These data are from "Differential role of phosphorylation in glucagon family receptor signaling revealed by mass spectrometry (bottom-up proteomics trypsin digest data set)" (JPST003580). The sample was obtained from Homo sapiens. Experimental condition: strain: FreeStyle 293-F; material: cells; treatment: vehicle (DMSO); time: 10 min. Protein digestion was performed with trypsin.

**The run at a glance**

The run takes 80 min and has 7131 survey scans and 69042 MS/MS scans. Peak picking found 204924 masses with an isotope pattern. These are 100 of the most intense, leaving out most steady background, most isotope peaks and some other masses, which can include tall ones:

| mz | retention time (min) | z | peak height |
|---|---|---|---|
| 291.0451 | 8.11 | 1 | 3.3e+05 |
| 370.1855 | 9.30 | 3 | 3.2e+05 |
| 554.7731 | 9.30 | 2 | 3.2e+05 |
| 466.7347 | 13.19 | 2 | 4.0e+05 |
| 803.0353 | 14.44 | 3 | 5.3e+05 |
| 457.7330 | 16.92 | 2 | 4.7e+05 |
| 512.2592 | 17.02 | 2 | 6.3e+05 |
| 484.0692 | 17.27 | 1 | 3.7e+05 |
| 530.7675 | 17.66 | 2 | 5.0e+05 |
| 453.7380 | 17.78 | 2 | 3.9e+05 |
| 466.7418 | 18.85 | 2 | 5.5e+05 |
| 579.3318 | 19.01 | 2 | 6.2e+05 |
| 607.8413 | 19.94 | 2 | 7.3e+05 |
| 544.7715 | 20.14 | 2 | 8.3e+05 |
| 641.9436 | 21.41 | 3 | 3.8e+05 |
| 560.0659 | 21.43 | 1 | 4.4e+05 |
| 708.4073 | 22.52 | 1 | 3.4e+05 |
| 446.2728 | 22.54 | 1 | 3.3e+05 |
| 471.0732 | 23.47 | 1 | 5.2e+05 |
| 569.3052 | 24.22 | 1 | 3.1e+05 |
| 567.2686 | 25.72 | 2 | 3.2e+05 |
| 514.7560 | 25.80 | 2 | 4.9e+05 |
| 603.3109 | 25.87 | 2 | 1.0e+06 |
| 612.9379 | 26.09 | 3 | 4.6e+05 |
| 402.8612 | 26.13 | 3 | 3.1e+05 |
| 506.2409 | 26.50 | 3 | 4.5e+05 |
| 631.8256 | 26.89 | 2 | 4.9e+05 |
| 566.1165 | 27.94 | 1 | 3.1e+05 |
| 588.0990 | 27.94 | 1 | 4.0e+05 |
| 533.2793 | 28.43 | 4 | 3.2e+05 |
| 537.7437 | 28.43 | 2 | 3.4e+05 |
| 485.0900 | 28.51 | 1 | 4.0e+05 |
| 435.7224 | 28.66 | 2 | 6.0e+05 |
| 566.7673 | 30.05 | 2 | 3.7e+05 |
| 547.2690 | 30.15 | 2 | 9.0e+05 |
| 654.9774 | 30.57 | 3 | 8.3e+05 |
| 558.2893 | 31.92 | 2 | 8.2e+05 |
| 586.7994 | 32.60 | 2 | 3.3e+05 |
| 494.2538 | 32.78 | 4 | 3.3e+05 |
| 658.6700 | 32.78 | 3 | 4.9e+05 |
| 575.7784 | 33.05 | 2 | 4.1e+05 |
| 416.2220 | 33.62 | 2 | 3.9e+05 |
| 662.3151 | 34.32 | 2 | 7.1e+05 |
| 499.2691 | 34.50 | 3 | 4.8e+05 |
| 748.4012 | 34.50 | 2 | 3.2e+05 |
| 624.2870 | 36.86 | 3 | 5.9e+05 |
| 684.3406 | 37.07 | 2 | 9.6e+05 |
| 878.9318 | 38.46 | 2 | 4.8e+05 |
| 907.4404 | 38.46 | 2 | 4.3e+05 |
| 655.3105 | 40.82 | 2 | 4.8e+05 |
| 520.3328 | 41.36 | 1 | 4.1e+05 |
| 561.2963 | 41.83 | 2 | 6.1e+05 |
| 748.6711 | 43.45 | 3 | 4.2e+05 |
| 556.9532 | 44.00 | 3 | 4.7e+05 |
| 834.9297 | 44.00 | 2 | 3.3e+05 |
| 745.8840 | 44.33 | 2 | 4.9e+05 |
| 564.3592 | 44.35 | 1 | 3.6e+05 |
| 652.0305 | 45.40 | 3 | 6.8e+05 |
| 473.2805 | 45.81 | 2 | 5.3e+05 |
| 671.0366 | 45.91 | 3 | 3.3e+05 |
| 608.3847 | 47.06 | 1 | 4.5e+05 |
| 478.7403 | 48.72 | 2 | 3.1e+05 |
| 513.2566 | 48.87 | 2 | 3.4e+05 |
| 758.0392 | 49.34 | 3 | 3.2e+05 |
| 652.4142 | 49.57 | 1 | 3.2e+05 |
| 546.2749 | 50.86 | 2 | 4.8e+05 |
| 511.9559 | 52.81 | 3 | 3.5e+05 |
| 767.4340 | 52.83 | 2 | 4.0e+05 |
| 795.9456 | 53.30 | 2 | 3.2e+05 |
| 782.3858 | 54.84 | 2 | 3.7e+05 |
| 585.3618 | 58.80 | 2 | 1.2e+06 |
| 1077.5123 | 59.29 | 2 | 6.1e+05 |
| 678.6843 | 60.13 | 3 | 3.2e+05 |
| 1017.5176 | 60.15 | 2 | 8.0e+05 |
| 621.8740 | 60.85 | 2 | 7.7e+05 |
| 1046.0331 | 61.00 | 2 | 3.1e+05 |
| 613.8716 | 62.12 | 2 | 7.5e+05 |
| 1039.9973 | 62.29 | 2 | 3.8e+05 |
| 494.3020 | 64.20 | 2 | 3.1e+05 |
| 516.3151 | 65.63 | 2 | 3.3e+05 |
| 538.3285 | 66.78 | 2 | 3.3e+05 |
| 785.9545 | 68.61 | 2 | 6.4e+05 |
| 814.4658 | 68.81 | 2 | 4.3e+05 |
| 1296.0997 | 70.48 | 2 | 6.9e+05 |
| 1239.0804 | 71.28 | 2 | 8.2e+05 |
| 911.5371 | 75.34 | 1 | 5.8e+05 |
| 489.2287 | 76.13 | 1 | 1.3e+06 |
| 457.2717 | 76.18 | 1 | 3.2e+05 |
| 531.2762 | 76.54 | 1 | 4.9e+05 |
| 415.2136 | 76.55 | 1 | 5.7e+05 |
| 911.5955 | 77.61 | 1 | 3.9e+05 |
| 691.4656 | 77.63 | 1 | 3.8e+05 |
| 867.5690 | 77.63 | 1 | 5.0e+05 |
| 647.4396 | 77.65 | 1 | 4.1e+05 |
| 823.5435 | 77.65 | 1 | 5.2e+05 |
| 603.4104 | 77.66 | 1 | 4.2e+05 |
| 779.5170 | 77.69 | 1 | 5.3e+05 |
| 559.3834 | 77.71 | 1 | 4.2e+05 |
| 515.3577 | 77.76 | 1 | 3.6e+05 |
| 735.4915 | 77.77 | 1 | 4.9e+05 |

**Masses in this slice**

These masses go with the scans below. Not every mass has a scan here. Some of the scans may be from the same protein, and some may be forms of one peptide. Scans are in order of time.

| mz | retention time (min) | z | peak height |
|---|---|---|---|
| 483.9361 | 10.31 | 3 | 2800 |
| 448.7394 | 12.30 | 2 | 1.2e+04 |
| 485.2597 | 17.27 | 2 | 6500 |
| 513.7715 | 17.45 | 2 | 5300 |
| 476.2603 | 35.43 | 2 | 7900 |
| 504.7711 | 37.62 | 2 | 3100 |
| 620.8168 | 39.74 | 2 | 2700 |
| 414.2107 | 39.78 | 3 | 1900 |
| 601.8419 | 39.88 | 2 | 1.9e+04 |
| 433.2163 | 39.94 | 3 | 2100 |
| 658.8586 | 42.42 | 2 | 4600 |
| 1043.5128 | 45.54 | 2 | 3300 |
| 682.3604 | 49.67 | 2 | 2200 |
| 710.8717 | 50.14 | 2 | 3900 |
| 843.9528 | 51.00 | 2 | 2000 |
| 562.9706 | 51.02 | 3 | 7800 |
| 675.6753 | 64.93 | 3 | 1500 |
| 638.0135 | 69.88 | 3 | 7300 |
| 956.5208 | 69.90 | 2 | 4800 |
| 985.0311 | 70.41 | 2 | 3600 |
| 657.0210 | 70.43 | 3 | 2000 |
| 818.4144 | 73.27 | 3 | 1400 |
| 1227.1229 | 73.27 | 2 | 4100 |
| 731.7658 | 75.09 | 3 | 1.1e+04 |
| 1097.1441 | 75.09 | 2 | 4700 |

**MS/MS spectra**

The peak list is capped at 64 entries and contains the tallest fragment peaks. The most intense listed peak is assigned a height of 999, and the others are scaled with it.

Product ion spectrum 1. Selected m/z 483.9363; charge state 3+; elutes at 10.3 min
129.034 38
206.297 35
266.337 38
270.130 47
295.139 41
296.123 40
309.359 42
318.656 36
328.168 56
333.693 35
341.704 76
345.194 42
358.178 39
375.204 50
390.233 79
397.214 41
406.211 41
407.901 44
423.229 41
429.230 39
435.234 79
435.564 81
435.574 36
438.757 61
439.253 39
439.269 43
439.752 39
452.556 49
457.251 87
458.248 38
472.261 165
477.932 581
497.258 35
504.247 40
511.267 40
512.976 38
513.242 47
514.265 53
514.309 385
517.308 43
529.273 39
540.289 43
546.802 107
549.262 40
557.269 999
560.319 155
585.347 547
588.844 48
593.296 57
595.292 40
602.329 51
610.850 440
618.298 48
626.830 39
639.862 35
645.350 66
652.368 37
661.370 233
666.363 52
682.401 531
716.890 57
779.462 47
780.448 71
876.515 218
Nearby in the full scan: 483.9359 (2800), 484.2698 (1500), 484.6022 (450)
Labelled peaks: 514.309 = y(5); 585.347 = y(6); 682.401 = y(7); 341.704 = y(7)^2; 779.462 = y(8); 390.233 = y(8)^2; 876.515 = y(9); 438.757 = y(9)^2; 560.319 = y(11)^2; 610.850 = y(12)^2; 661.370 = y(13)^2; 497.258 = b(10)^2; 602.329 = y(12)-NH3^2; 652.368 = y(13)-H2O^2; 557.269 = b(5)-NH3; 477.932 = p-H2O^3
Suggested sequence: QTTSRPPPAGGRPK
Probability: 0.99
Protein: Unconventional myosin-Ie (MYO1E, Q12965)

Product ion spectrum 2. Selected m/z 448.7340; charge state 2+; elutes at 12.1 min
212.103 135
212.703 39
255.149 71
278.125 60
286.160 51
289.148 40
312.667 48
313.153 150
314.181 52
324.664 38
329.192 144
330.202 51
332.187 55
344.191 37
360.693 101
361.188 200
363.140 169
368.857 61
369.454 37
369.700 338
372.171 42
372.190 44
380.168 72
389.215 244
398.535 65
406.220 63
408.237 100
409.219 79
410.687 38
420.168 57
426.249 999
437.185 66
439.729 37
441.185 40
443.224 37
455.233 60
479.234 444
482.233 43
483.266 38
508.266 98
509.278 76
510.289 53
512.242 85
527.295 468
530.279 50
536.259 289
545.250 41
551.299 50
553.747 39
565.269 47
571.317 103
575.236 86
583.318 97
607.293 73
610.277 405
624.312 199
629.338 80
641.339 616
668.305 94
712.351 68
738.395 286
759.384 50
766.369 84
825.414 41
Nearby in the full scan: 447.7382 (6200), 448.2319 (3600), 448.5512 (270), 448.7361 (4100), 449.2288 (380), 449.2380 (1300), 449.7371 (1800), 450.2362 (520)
Labelled peaks: 329.192 = y(3); 426.249 = y(4); 527.295 = y(5); 641.339 = y(6); 738.395 = y(7); 369.700 = y(7)^2; 825.414 = y(8); 408.237 = y(4)-H2O; 409.219 = y(4)-NH3; 509.278 = y(5)-H2O; 255.149 = y(5)-H2O^2; 624.312 = y(6)-NH3; 360.693 = y(7)-H2O^2; 361.188 = y(7)-NH3^2; 439.729 = p-H2O^2; 212.103 = internal PN; 313.153 = internal PNT
Suggested sequence: ASPNTPPGR
Probability: 0.99
Protein: Stalled ribosome sensor GCN1 (GCN1, Q92616)

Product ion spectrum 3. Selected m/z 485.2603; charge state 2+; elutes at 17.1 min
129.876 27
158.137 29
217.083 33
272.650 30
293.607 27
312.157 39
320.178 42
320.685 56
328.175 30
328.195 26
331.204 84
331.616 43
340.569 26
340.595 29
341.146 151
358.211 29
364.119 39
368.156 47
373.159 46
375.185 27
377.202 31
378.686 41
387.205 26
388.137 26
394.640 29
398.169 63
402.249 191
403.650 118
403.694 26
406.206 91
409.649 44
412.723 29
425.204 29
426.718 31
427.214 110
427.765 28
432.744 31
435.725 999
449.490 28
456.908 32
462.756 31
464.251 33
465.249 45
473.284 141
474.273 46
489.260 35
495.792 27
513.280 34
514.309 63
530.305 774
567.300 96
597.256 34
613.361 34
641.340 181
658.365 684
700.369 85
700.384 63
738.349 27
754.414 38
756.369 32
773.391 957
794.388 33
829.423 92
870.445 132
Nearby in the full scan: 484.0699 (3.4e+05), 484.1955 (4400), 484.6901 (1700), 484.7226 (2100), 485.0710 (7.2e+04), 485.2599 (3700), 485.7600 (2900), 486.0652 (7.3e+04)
Labelled peaks: 402.249 = y(4); 473.284 = y(5); 530.305 = y(6); 658.365 = y(7); 773.391 = y(8); 870.445 = y(9); 435.725 = y(9)^2; 312.157 = b(3); 513.280 = y(6)-NH3; 641.340 = y(7)-NH3; 756.369 = y(8)-NH3; 378.686 = y(8)-NH3^2; 426.718 = y(9)-H2O^2; 427.214 = y(9)-NH3^2; 341.146 = internal PDQ; 398.169 = internal PDQG
Suggested sequence: VPDQGAAGVR
Probability: 0.99
Protein: Unconventional myosin-Ie (MYO1E, Q12965)

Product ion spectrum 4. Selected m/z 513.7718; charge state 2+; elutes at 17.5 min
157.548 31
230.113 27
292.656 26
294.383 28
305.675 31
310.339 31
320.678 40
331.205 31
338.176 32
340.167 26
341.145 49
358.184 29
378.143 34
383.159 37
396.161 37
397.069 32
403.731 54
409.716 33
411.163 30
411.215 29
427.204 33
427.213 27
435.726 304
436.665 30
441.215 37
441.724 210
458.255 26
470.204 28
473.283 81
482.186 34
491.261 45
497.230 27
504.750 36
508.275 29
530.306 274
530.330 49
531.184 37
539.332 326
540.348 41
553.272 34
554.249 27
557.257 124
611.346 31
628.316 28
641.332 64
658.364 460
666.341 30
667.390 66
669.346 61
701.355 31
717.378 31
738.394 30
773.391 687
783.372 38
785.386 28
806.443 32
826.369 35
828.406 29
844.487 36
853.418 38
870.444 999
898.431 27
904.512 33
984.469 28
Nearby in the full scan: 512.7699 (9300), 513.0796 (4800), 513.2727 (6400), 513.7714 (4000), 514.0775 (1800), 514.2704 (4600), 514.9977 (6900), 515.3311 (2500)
Against scan 3, this peptide measures about 57.02 Da heavier. Shared peaks include that scan's y(5), y(6), y(7), y(8), y(9) and y(9)^2.
Labelled peaks: 331.205 = y(3); 473.283 = y(5); 530.306 = y(6); 658.364 = y(7); 773.391 = y(8); 870.444 = y(9); 435.726 = y(9)^2; 641.332 = y(7)-NH3; 853.418 = y(9)-NH3; 427.213 = y(9)-NH3^2; 341.145 = internal PDQ
Suggested sequence: (cam)-VPDQGAAGVR
Probability: 0.85
Protein: Unconventional myosin-Ie (MYO1E, Q12965)

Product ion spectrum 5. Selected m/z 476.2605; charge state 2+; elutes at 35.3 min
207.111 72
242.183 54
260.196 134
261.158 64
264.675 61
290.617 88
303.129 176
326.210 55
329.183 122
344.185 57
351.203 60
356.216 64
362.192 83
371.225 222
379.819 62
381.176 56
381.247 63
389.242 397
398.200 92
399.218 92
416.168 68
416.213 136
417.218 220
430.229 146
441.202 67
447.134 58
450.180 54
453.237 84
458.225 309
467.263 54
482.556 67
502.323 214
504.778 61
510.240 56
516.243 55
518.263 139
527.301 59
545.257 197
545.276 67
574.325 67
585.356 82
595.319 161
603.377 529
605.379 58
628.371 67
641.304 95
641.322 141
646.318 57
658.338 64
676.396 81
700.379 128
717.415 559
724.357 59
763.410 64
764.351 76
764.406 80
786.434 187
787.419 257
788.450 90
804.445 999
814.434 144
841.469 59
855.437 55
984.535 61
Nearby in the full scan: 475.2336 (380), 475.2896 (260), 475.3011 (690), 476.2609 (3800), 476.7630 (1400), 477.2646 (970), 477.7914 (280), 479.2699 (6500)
Labelled peaks: 260.196 = y(2); 389.242 = y(3); 502.323 = y(4); 603.377 = y(5); 717.415 = y(6); 804.445 = y(7); 371.225 = y(3)-H2O; 585.356 = y(5)-H2O; 700.379 = y(6)-NH3; 786.434 = y(7)-H2O; 787.419 = y(7)-NH3; 545.276 = b(5)-H2O; 207.111 = a(2); 467.263 = p-H2O^2; 303.129 = internal SNT; 329.183 = internal NTL; 356.216 = internal LEL; 416.213 = internal SNTL; 458.225 = internal NTLE
Suggested sequence: FSNTLELK
Probability: 0.99
Protein: Unconventional myosin-Ie (MYO1E, Q12965)

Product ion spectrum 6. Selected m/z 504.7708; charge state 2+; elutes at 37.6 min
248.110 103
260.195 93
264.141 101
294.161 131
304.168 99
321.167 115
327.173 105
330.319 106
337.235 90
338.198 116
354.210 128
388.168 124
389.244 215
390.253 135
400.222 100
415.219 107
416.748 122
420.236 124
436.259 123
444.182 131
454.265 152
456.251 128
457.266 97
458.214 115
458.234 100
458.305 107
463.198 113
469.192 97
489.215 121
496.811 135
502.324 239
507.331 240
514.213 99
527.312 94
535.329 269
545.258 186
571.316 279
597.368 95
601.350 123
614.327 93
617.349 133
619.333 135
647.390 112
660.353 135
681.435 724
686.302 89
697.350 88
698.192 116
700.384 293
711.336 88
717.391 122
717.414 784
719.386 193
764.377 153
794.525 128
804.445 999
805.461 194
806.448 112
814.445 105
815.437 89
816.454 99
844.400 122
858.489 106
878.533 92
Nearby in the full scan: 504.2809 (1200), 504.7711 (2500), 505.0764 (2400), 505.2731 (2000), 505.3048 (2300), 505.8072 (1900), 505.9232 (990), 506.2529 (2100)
Compared with scan 5, this peptide measures about 57.02 Da heavier. Recurring here: that scan's y(2), y(3), y(4), y(6) and y(7).
Labelled peaks: 260.195 = y(2); 389.244 = y(3); 502.324 = y(4); 717.414 = y(6); 804.445 = y(7); 700.384 = y(6)-NH3; 457.266 = internal TLEL
Suggested sequence: (cam)-FSNTLELK
Probability: 0.85
Protein: Unconventional myosin-Ie (MYO1E, Q12965)

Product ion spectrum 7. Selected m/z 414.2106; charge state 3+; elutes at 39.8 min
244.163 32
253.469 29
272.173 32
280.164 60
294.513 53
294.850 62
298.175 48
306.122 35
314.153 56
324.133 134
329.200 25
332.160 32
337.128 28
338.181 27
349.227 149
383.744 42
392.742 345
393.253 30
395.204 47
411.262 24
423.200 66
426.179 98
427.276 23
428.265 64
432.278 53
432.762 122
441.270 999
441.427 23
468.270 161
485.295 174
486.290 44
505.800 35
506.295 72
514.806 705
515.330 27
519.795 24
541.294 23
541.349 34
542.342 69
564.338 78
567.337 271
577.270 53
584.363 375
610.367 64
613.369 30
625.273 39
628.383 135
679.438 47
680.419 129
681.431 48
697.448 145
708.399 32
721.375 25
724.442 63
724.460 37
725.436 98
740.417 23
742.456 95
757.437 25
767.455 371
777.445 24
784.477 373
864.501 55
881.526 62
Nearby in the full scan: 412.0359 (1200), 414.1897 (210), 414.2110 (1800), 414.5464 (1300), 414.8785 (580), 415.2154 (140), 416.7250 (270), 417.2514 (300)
Labelled peaks: 244.163 = y(2); 721.375 = y(6); 324.133 = b(3); 423.200 = b(4); 577.270 = b(6); 306.122 = b(3)-H2O; 395.204 = a(4)
Suggested sequence: GEHVPGFC(cam)LPK
Probability: 0.90
Protein: Stalled ribosome sensor GCN1 (GCN1, Q92616)

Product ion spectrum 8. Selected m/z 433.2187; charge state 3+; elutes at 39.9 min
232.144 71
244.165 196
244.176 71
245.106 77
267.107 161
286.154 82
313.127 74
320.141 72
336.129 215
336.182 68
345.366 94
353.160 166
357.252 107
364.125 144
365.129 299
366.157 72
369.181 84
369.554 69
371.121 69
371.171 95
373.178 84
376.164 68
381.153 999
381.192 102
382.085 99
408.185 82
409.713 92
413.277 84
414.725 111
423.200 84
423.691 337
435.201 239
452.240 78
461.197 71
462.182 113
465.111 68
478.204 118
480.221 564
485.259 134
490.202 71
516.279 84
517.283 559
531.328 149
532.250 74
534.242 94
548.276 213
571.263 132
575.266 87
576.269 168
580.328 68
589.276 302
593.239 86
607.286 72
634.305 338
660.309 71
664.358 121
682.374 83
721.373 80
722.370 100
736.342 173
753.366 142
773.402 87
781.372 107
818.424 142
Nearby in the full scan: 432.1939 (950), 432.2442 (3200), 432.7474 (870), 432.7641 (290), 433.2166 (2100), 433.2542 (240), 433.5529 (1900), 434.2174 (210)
Against scan 7, the neutral mass is about 57.02 Da heavier. Recurring here: that scan's y(2) and y(6). Moved by the same mass: scan 7's b(3) to 381.153, b(4) to 480.221, b(6) to 634.305.
Labelled peaks: 244.165 = y(2); 357.252 = y(3); 517.283 = y(4); 664.358 = y(5); 721.373 = y(6); 818.424 = y(7); 409.713 = y(7)^2; 381.153 = b(3); 480.221 = b(4); 634.305 = b(6); 781.372 = b(7); 576.269 = b(10)^2; 353.160 = a(3); 753.366 = a(7); 365.129 = internal GFC(cam); 462.182 = internal PGFC(cam); 575.266 = internal PGFC(cam)L
Suggested sequence: (cam)-GEHVPGFC(cam)LPK
Probability: 0.55
Other contenders: GEH(cam)VPGFC(cam)LPK (0.15)
Protein: Stalled ribosome sensor GCN1 (GCN1, Q92616), if the peptide is right

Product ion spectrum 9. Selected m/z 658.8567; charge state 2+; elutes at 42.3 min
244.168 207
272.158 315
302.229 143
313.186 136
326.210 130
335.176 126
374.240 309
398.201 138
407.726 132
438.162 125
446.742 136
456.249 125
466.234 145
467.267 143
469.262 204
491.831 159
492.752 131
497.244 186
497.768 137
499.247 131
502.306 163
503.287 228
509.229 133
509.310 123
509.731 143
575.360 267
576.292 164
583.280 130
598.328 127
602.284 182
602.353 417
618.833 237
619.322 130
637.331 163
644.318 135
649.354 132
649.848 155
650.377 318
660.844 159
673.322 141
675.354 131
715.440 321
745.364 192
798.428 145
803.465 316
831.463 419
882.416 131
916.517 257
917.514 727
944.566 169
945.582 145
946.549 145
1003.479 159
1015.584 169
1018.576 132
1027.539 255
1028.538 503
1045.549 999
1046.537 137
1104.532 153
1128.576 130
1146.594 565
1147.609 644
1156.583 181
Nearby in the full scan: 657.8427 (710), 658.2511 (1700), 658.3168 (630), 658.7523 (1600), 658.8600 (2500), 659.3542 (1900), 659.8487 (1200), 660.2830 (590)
Labelled peaks: 374.240 = y(3); 503.287 = y(4); 602.353 = y(5); 715.440 = y(6); 916.517 = y(8); 1045.549 = y(9); 1146.594 = y(10); 272.158 = b(2); 602.284 = b(5); 1027.539 = y(9)-H2O; 1028.538 = y(9)-NH3; 1128.576 = y(10)-H2O; 497.244 = b(4)-H2O; 244.168 = a(2); 649.848 = p-H2O^2; 456.249 = internal IVEN
Suggested sequence: (cam)-ITENSIVENLK
Probability: 0.85
Protein: Unconventional myosin-Ie (MYO1E, Q12965)

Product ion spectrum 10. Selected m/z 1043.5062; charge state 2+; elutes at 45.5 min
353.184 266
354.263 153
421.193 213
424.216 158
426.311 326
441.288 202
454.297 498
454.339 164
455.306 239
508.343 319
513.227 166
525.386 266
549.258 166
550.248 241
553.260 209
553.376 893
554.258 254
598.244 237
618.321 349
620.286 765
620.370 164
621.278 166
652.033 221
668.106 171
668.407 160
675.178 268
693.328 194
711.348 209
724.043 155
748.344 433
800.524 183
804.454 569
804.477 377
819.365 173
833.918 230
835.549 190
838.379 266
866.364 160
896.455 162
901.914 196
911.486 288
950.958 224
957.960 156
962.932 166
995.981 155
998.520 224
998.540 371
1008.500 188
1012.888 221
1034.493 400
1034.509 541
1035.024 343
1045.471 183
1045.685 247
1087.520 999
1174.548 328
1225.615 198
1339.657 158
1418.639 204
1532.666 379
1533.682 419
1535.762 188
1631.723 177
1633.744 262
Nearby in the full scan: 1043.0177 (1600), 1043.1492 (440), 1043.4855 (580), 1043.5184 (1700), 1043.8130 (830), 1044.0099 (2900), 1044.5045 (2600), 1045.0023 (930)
Labelled peaks: 421.193 = y(3); 620.286 = y(5); 748.344 = y(6); 1087.520 = y(9); 1174.548 = y(10); 1418.639 = y(12); 1532.666 = y(13); 1631.723 = y(14); 950.958 = y(17)^2; 454.297 = b(5); 553.376 = b(6); 911.486 = b(9); 998.520 = b(10); 426.311 = a(5); 1034.509 = p-NH3^2; 1533.682 = y(13) M+1
Suggested sequence: ALVGLVNDESPEIQAQC(cam)NK isolated at M+1
Probability: 0.90
Protein: TELO2-interacting protein 1 homolog (TTI1, O43156)

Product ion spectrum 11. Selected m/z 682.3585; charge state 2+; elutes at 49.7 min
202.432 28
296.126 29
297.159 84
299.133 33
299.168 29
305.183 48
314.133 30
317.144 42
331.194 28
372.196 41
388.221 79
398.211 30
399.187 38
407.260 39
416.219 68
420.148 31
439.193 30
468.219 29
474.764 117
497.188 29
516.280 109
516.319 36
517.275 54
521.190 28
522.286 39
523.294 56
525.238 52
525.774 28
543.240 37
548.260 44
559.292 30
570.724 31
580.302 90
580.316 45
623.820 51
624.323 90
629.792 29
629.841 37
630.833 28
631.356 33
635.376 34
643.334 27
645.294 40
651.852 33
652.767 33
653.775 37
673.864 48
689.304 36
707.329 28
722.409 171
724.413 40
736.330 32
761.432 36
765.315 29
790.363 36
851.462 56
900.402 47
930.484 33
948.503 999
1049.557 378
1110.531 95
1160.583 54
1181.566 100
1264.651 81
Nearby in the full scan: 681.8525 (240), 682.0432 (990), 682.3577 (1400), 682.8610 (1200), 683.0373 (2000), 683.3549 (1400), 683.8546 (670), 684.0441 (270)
Labelled peaks: 407.260 = y(3); 522.286 = y(4); 635.376 = y(5); 722.409 = y(6); 851.462 = y(7); 948.503 = y(8); 474.764 = y(8)^2; 1049.557 = y(9); 1264.651 = y(11); 416.219 = b(4); 930.484 = y(8)-H2O; 516.280 = y(9)-H2O^2; 1160.583 = y(10)-NH3; 580.302 = y(10)-H2O^2; 623.820 = y(11)-H2O^2; 624.323 = y(11)-NH3^2; 297.159 = b(3)-H2O; 398.211 = b(4)-H2O; 399.187 = b(4)-NH3; 388.221 = a(4); 296.126 = internal PES-H2O; 314.133 = internal PES; 317.144 = internal SQT
Suggested sequence: VSQTPESLDFLK
Probability: 0.99
Protein: Unconventional myosin-Ie (MYO1E, Q12965)

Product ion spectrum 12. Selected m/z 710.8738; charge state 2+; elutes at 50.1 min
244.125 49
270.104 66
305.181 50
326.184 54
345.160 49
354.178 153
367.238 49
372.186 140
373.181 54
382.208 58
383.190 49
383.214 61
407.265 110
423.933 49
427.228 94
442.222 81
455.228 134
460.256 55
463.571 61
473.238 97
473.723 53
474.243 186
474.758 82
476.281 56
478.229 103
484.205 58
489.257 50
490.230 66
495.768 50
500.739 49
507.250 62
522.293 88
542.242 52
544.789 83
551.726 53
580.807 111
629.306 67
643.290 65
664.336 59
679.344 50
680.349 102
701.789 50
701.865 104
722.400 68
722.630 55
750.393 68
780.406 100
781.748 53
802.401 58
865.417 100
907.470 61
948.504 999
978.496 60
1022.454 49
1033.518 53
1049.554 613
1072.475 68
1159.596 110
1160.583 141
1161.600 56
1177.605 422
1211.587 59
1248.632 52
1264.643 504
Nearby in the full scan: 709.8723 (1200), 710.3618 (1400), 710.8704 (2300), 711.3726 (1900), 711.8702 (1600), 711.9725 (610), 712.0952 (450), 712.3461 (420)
Against scan 11, this peptide measures about 57.03 Da heavier. The peaks in common include that scan's y(3), y(4), y(6), y(8), y(8)^2, y(9) and y(11). Moved by the same mass: scan 11's b(4) to 473.238.
Labelled peaks: 407.265 = y(3); 522.293 = y(4); 722.400 = y(6); 948.504 = y(8); 474.758 = y(8)^2; 1049.554 = y(9); 1177.605 = y(10); 1264.643 = y(11); 244.125 = b(2); 372.186 = b(3); 473.238 = b(4); 1159.596 = y(10)-H2O; 1160.583 = y(10)-NH3; 580.807 = y(10)-NH3^2; 354.178 = b(3)-H2O; 455.228 = b(4)-H2O; 701.865 = p-H2O^2; 542.242 = internal PESLD
Suggested sequence: (cam)-VSQTPESLDFLK
Probability: 0.85
Protein: Unconventional myosin-Ie (MYO1E, Q12965)

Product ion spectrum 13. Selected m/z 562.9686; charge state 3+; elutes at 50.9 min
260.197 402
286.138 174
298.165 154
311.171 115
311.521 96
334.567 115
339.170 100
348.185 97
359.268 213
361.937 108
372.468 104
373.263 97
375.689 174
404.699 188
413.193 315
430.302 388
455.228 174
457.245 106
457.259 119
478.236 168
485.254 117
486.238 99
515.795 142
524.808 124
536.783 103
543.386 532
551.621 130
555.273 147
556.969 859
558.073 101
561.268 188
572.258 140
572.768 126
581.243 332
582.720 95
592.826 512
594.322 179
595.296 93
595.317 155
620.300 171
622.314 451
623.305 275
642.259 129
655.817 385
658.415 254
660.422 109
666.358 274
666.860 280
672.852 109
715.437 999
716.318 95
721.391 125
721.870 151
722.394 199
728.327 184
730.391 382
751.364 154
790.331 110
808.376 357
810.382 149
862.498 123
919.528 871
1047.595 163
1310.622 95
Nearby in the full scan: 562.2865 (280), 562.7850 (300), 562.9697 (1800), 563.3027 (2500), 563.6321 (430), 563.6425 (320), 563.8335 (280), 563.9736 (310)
Labelled peaks: 260.197 = y(2); 359.268 = y(3); 430.302 = y(4); 543.386 = y(5); 658.415 = y(6); 715.437 = y(7); 862.498 = y(8); 919.528 = y(9); 1047.595 = y(10); 592.826 = y(11)^2; 666.358 = y(12)^2; 730.391 = y(13)^2; 572.768 = b(10)^2; 721.391 = y(13)-H2O^2; 721.870 = y(13)-NH3^2; 339.170 = b(3)-NH3; 485.254 = b(4)-H2O; 486.238 = b(4)-NH3; 622.314 = b(5)-H2O; 623.305 = b(5)-NH3; 751.364 = b(6)-NH3; 375.689 = b(6)-H2O^2; 808.376 = b(7)-NH3; 620.300 = b(11)-H2O^2; 1310.622 = b(12)-H2O; 655.817 = b(12)-H2O^2; 556.969 = p-H2O^3; 286.138 = internal GDL; 413.193 = internal QFH; 666.860 = y(12)^2 M+1
Suggested sequence: QVQFHQGFGDLAVLK
Probability: 0.99
Protein: Unconventional myosin-Ie (MYO1E, Q12965)

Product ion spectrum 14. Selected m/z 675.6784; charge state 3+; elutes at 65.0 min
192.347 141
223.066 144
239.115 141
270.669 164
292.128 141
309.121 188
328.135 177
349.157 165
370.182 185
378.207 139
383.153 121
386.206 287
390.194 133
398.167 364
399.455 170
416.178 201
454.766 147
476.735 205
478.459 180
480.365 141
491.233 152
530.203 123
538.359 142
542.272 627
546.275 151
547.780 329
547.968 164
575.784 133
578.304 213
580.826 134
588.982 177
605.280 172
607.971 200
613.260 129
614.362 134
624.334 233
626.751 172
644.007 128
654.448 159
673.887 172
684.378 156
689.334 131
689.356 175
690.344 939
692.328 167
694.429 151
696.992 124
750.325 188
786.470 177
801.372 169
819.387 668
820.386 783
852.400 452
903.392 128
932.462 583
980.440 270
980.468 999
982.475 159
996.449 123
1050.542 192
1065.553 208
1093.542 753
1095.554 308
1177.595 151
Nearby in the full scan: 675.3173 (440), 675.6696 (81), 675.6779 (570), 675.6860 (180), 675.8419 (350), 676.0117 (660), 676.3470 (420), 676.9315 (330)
Labelled peaks: 690.344 = y(7); 819.387 = y(8); 932.462 = y(9); 292.128 = b(2); 542.272 = b(4); 689.334 = b(5); 852.400 = b(6); 980.468 = b(7); 1093.542 = b(8); 386.206 = y(3)-H2O; 801.372 = y(8)-H2O; 578.304 = y(11)-H2O^2; 1065.553 = a(8); 416.178 = internal SAEQ
Suggested sequence: (cam)-SFHIFYQLIEGASAEQK
Probability: 0.55
Other contenders: SFH(cam)IFYQLIEGASAEQK (0.10)
Protein: Unconventional myosin-Ie (MYO1E, Q12965), if the peptide is right

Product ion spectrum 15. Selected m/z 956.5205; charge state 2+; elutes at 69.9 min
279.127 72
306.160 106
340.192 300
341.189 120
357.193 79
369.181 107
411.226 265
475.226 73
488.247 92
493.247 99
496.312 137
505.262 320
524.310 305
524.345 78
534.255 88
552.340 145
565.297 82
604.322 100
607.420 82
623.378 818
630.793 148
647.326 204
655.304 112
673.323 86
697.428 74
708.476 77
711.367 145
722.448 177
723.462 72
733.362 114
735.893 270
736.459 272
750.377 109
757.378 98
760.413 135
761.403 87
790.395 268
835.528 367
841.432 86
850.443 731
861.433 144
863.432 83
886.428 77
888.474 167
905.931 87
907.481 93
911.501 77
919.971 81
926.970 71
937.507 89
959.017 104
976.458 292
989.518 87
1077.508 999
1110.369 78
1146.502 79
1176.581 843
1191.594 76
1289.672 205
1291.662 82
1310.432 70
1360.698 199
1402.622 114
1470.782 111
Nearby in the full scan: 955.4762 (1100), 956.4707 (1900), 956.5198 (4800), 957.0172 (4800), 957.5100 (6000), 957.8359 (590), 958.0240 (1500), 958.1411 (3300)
Labelled peaks: 505.262 = y(5); 790.395 = y(8); 861.433 = y(9); 976.458 = y(10); 1077.508 = y(11); 1176.581 = y(12); 1289.672 = y(13); 1360.698 = y(14); 850.443 = y(17)^2; 552.340 = b(5); 623.378 = b(6); 736.459 = b(7); 835.528 = b(8); 841.432 = y(17)-H2O^2; 524.345 = a(5); 411.226 = internal PLEA; 524.310 = internal PLEAL
Suggested sequence: VLPLEALVTDAGEVTEAGK
Probability: 0.99
Protein: Stalled ribosome sensor GCN1 (GCN1, Q92616)

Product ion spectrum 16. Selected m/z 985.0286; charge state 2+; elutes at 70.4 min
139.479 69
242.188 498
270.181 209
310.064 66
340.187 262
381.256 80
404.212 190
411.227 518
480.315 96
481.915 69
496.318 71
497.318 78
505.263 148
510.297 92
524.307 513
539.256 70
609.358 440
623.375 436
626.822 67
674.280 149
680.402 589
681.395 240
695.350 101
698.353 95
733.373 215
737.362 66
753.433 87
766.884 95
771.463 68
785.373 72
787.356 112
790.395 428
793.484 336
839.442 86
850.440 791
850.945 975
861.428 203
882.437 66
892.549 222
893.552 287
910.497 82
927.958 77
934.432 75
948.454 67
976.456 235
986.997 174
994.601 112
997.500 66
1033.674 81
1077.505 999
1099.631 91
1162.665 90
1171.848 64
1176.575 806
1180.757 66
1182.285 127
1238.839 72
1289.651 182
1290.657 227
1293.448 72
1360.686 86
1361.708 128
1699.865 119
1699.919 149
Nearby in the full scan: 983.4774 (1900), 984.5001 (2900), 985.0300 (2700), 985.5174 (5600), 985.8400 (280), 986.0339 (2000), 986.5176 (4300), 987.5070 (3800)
Compared with scan 15, this peptide measures about 57.02 Da heavier. Recurring here: that scan's y(8), y(9), y(10), y(11), y(12), y(13), y(14) and y(17)^2. Shifted by that mass: scan 15's b(5) to 609.358, b(6) to 680.402, b(7) to 793.484, b(8) to 892.549.
Labelled peaks: 404.212 = y(4); 505.263 = y(5); 733.373 = y(7); 790.395 = y(8); 861.428 = y(9); 976.456 = y(10); 1077.505 = y(11); 539.256 = y(11)^2; 1176.575 = y(12); 1289.651 = y(13); 1360.686 = y(14); 1699.865 = y(17); 850.440 = y(17)^2; 270.181 = b(2); 480.315 = b(4); 609.358 = b(5); 680.402 = b(6); 793.484 = b(7); 892.549 = b(8); 242.188 = a(2); 340.187 = internal PLE; 411.227 = internal PLEA; 524.307 = internal PLEAL; 623.375 = internal PLEALV; 850.945 = y(17)^2 M+1; 1290.657 = y(13) M+1
Suggested sequence: (cam)-VLPLEALVTDAGEVTEAGK
Probability: 0.70
Protein: Stalled ribosome sensor GCN1 (GCN1, Q92616), if the peptide is right

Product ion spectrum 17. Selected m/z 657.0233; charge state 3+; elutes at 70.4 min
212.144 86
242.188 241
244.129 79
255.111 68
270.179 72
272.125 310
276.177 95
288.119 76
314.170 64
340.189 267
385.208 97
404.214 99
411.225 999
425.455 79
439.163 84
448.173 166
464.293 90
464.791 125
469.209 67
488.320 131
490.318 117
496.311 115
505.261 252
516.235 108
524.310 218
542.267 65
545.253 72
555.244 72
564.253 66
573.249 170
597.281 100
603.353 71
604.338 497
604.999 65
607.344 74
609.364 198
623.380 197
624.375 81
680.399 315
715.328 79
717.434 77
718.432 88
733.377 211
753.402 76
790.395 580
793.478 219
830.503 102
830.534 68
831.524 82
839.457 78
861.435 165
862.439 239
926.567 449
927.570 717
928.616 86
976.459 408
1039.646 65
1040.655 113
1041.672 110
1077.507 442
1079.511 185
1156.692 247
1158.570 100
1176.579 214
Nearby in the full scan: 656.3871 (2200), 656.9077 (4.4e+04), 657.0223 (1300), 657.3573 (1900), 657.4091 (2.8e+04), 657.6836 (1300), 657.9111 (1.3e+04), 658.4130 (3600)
Against scan 15, this peptide measures about 57.02 Da heavier. The peaks in common include that scan's y(5), y(8), y(9), y(10), y(11) and y(12). Shifted by that mass: that scan's b(5) to 609.364, b(6) to 680.399, b(7) to 793.478.
Labelled peaks: 404.214 = y(4); 505.261 = y(5); 604.338 = y(6); 733.377 = y(7); 790.395 = y(8); 861.435 = y(9); 976.459 = y(10); 1077.507 = y(11); 1176.579 = y(12); 270.179 = b(2); 609.364 = b(5); 680.399 = b(6); 793.478 = b(7); 244.129 = y(5)-H2O^2; 1158.570 = y(12)-H2O; 242.188 = a(2); 288.119 = internal TDA; 314.170 = internal LEA; 340.189 = internal PLE; 411.225 = internal PLEA; 524.310 = internal PLEAL; 623.380 = internal PLEALV
Suggested sequence: (cam)-VLPLEALVTDAGEVTEAGK
Probability: 0.60
Protein: Stalled ribosome sensor GCN1 (GCN1, Q92616), if the peptide is right

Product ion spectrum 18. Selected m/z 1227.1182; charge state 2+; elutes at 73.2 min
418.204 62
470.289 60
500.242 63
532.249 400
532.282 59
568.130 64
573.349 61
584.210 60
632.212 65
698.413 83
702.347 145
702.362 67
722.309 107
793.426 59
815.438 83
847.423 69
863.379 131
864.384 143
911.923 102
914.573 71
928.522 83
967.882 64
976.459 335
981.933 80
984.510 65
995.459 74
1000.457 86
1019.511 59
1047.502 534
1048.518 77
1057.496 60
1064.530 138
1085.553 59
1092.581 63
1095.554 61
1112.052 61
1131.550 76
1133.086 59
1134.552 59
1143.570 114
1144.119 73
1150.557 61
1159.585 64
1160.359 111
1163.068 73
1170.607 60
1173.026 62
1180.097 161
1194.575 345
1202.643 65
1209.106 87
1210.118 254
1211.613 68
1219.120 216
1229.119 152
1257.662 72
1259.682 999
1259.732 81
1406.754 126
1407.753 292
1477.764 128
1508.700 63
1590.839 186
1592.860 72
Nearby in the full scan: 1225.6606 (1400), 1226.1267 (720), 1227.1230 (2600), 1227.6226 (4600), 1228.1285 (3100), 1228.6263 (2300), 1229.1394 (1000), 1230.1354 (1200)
Labelled peaks: 418.204 = y(3); 532.249 = y(4); 702.347 = y(6); 815.438 = y(7); 928.522 = y(8); 1259.682 = y(11); 1406.754 = y(12); 1477.764 = y(13); 1590.839 = y(14); 863.379 = b(8); 976.459 = b(9); 1047.502 = b(10); 1194.575 = b(11); 1019.511 = a(10); 864.384 = b(8) M+1
Suggested sequence: AAVESEEFLAFPAYLLGINQDR
Probability: 0.90
Protein: Unconventional myosin-Ie (MYO1E, Q12965)

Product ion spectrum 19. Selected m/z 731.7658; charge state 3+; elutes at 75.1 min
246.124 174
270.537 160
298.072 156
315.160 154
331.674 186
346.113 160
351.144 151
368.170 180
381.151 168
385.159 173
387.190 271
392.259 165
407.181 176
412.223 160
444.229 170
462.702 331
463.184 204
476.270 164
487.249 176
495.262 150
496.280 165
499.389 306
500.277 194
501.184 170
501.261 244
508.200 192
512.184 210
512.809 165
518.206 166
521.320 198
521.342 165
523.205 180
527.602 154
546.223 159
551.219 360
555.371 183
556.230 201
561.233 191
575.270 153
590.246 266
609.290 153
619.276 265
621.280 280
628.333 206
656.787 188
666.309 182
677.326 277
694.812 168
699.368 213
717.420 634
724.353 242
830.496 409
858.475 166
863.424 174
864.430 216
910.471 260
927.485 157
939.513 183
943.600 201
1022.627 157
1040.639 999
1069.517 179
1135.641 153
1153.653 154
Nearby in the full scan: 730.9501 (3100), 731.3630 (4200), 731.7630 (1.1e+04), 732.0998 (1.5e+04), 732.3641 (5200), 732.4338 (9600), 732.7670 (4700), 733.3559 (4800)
Labelled peaks: 476.270 = y(4); 717.420 = y(6); 830.496 = y(7); 943.600 = y(8); 1040.639 = y(9); 387.190 = b(4); 500.277 = b(5); 628.333 = b(6); 699.368 = b(7); 927.485 = b(9); 1153.653 = b(11); 1022.627 = y(9)-H2O; 910.471 = b(9)-NH3; 1135.641 = b(11)-H2O
Suggested sequence: GDTLLQALDLLPLLIQTVEK
Probability: 0.99
Protein: Stalled ribosome sensor GCN1 (GCN1, Q92616)

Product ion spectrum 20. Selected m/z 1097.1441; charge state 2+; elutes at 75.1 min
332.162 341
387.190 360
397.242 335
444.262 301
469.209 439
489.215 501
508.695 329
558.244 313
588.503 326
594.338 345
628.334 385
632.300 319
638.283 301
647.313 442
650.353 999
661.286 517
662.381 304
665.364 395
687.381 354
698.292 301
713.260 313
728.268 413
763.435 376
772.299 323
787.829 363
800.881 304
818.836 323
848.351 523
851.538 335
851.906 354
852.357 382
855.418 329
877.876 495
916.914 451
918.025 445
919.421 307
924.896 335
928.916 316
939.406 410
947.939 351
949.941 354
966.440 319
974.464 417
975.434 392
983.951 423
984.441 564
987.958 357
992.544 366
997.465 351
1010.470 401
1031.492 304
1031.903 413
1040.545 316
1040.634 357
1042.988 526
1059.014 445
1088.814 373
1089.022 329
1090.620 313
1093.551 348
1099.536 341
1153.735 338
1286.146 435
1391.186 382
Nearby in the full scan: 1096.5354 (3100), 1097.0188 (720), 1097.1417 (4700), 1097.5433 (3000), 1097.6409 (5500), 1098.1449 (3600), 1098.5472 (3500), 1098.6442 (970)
Same neutral mass as scan 19, in a different charge state and at about the same time. Shared peaks include scan 19's b(4), b(6) and y(9).
Labelled peaks: 1040.634 = y(9); 1153.735 = y(10); 387.190 = b(4); 628.334 = b(6); 1040.545 = b(10)
Suggested sequence: GDTLLQALDLLPLLIQTVEK
Probability: 0.60
Protein: Stalled ribosome sensor GCN1 (GCN1, Q92616), if the peptide is right

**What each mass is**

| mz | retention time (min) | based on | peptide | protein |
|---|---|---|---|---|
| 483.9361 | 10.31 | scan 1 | QTTSRPPPAGGRPK | MYO1E |
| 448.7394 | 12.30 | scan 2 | ASPNTPPGR | GCN1 |
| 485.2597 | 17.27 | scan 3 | VPDQGAAGVR | MYO1E |
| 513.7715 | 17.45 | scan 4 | (cam)-VPDQGAAGVR | MYO1E |
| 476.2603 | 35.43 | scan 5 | FSNTLELK | MYO1E |
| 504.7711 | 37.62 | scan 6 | (cam)-FSNTLELK | MYO1E |
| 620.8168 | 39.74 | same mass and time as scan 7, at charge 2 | GEHVPGFC(cam)LPK | GCN1 |
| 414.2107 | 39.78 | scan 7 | GEHVPGFC(cam)LPK | GCN1 |
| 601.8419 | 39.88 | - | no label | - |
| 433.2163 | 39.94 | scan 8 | (cam)-GEHVPGFC(cam)LPK (uncertain) | GCN1, if the peptide is right |
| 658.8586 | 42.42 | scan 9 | (cam)-ITENSIVENLK | MYO1E |
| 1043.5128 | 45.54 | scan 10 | ALVGLVNDESPEIQAQC(cam)NK isolated at M+1 | TTI1 |
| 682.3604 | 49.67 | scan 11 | VSQTPESLDFLK | MYO1E |
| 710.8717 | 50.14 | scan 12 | (cam)-VSQTPESLDFLK | MYO1E |
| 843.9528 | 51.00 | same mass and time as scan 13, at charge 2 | QVQFHQGFGDLAVLK | MYO1E |
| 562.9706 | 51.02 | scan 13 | QVQFHQGFGDLAVLK | MYO1E |
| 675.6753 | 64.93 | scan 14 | (cam)-SFHIFYQLIEGASAEQK (uncertain) | MYO1E, if the peptide is right |
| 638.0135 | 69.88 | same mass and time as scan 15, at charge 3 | VLPLEALVTDAGEVTEAGK | GCN1 |
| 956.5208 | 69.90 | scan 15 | VLPLEALVTDAGEVTEAGK | GCN1 |
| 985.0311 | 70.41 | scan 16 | (cam)-VLPLEALVTDAGEVTEAGK (uncertain) | GCN1, if the peptide is right |
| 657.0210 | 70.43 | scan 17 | (cam)-VLPLEALVTDAGEVTEAGK (uncertain) | GCN1, if the peptide is right |
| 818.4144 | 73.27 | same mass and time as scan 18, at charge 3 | AAVESEEFLAFPAYLLGINQDR | MYO1E |
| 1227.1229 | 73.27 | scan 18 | AAVESEEFLAFPAYLLGINQDR | MYO1E |
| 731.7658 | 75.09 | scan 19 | GDTLLQALDLLPLLIQTVEK | GCN1 |
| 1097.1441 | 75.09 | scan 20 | GDTLLQALDLLPLLIQTVEK (uncertain) | GCN1, if the peptide is right |

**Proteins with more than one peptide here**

- Scans 1, 3, 4, 5, 6, 9, 11, 12, 13 and 18: 7 peptides of Unconventional myosin-Ie (MYO1E, Q12965). These scans cover residues 30-40, 297-318, 873-880, 896-910, 1008-1029 and 1031-1044 of its 1108 residues. Scan 14 may belong here too.
- Scans 2, 7, 15 and 19: 4 peptides of Stalled ribosome sensor GCN1 (GCN1, Q92616). These scans cover residues 456-475, 617-635, 1018-1026 and 2248-2258 of its 2671 residues. Scans 8, 16, 17 and 20 may belong here too.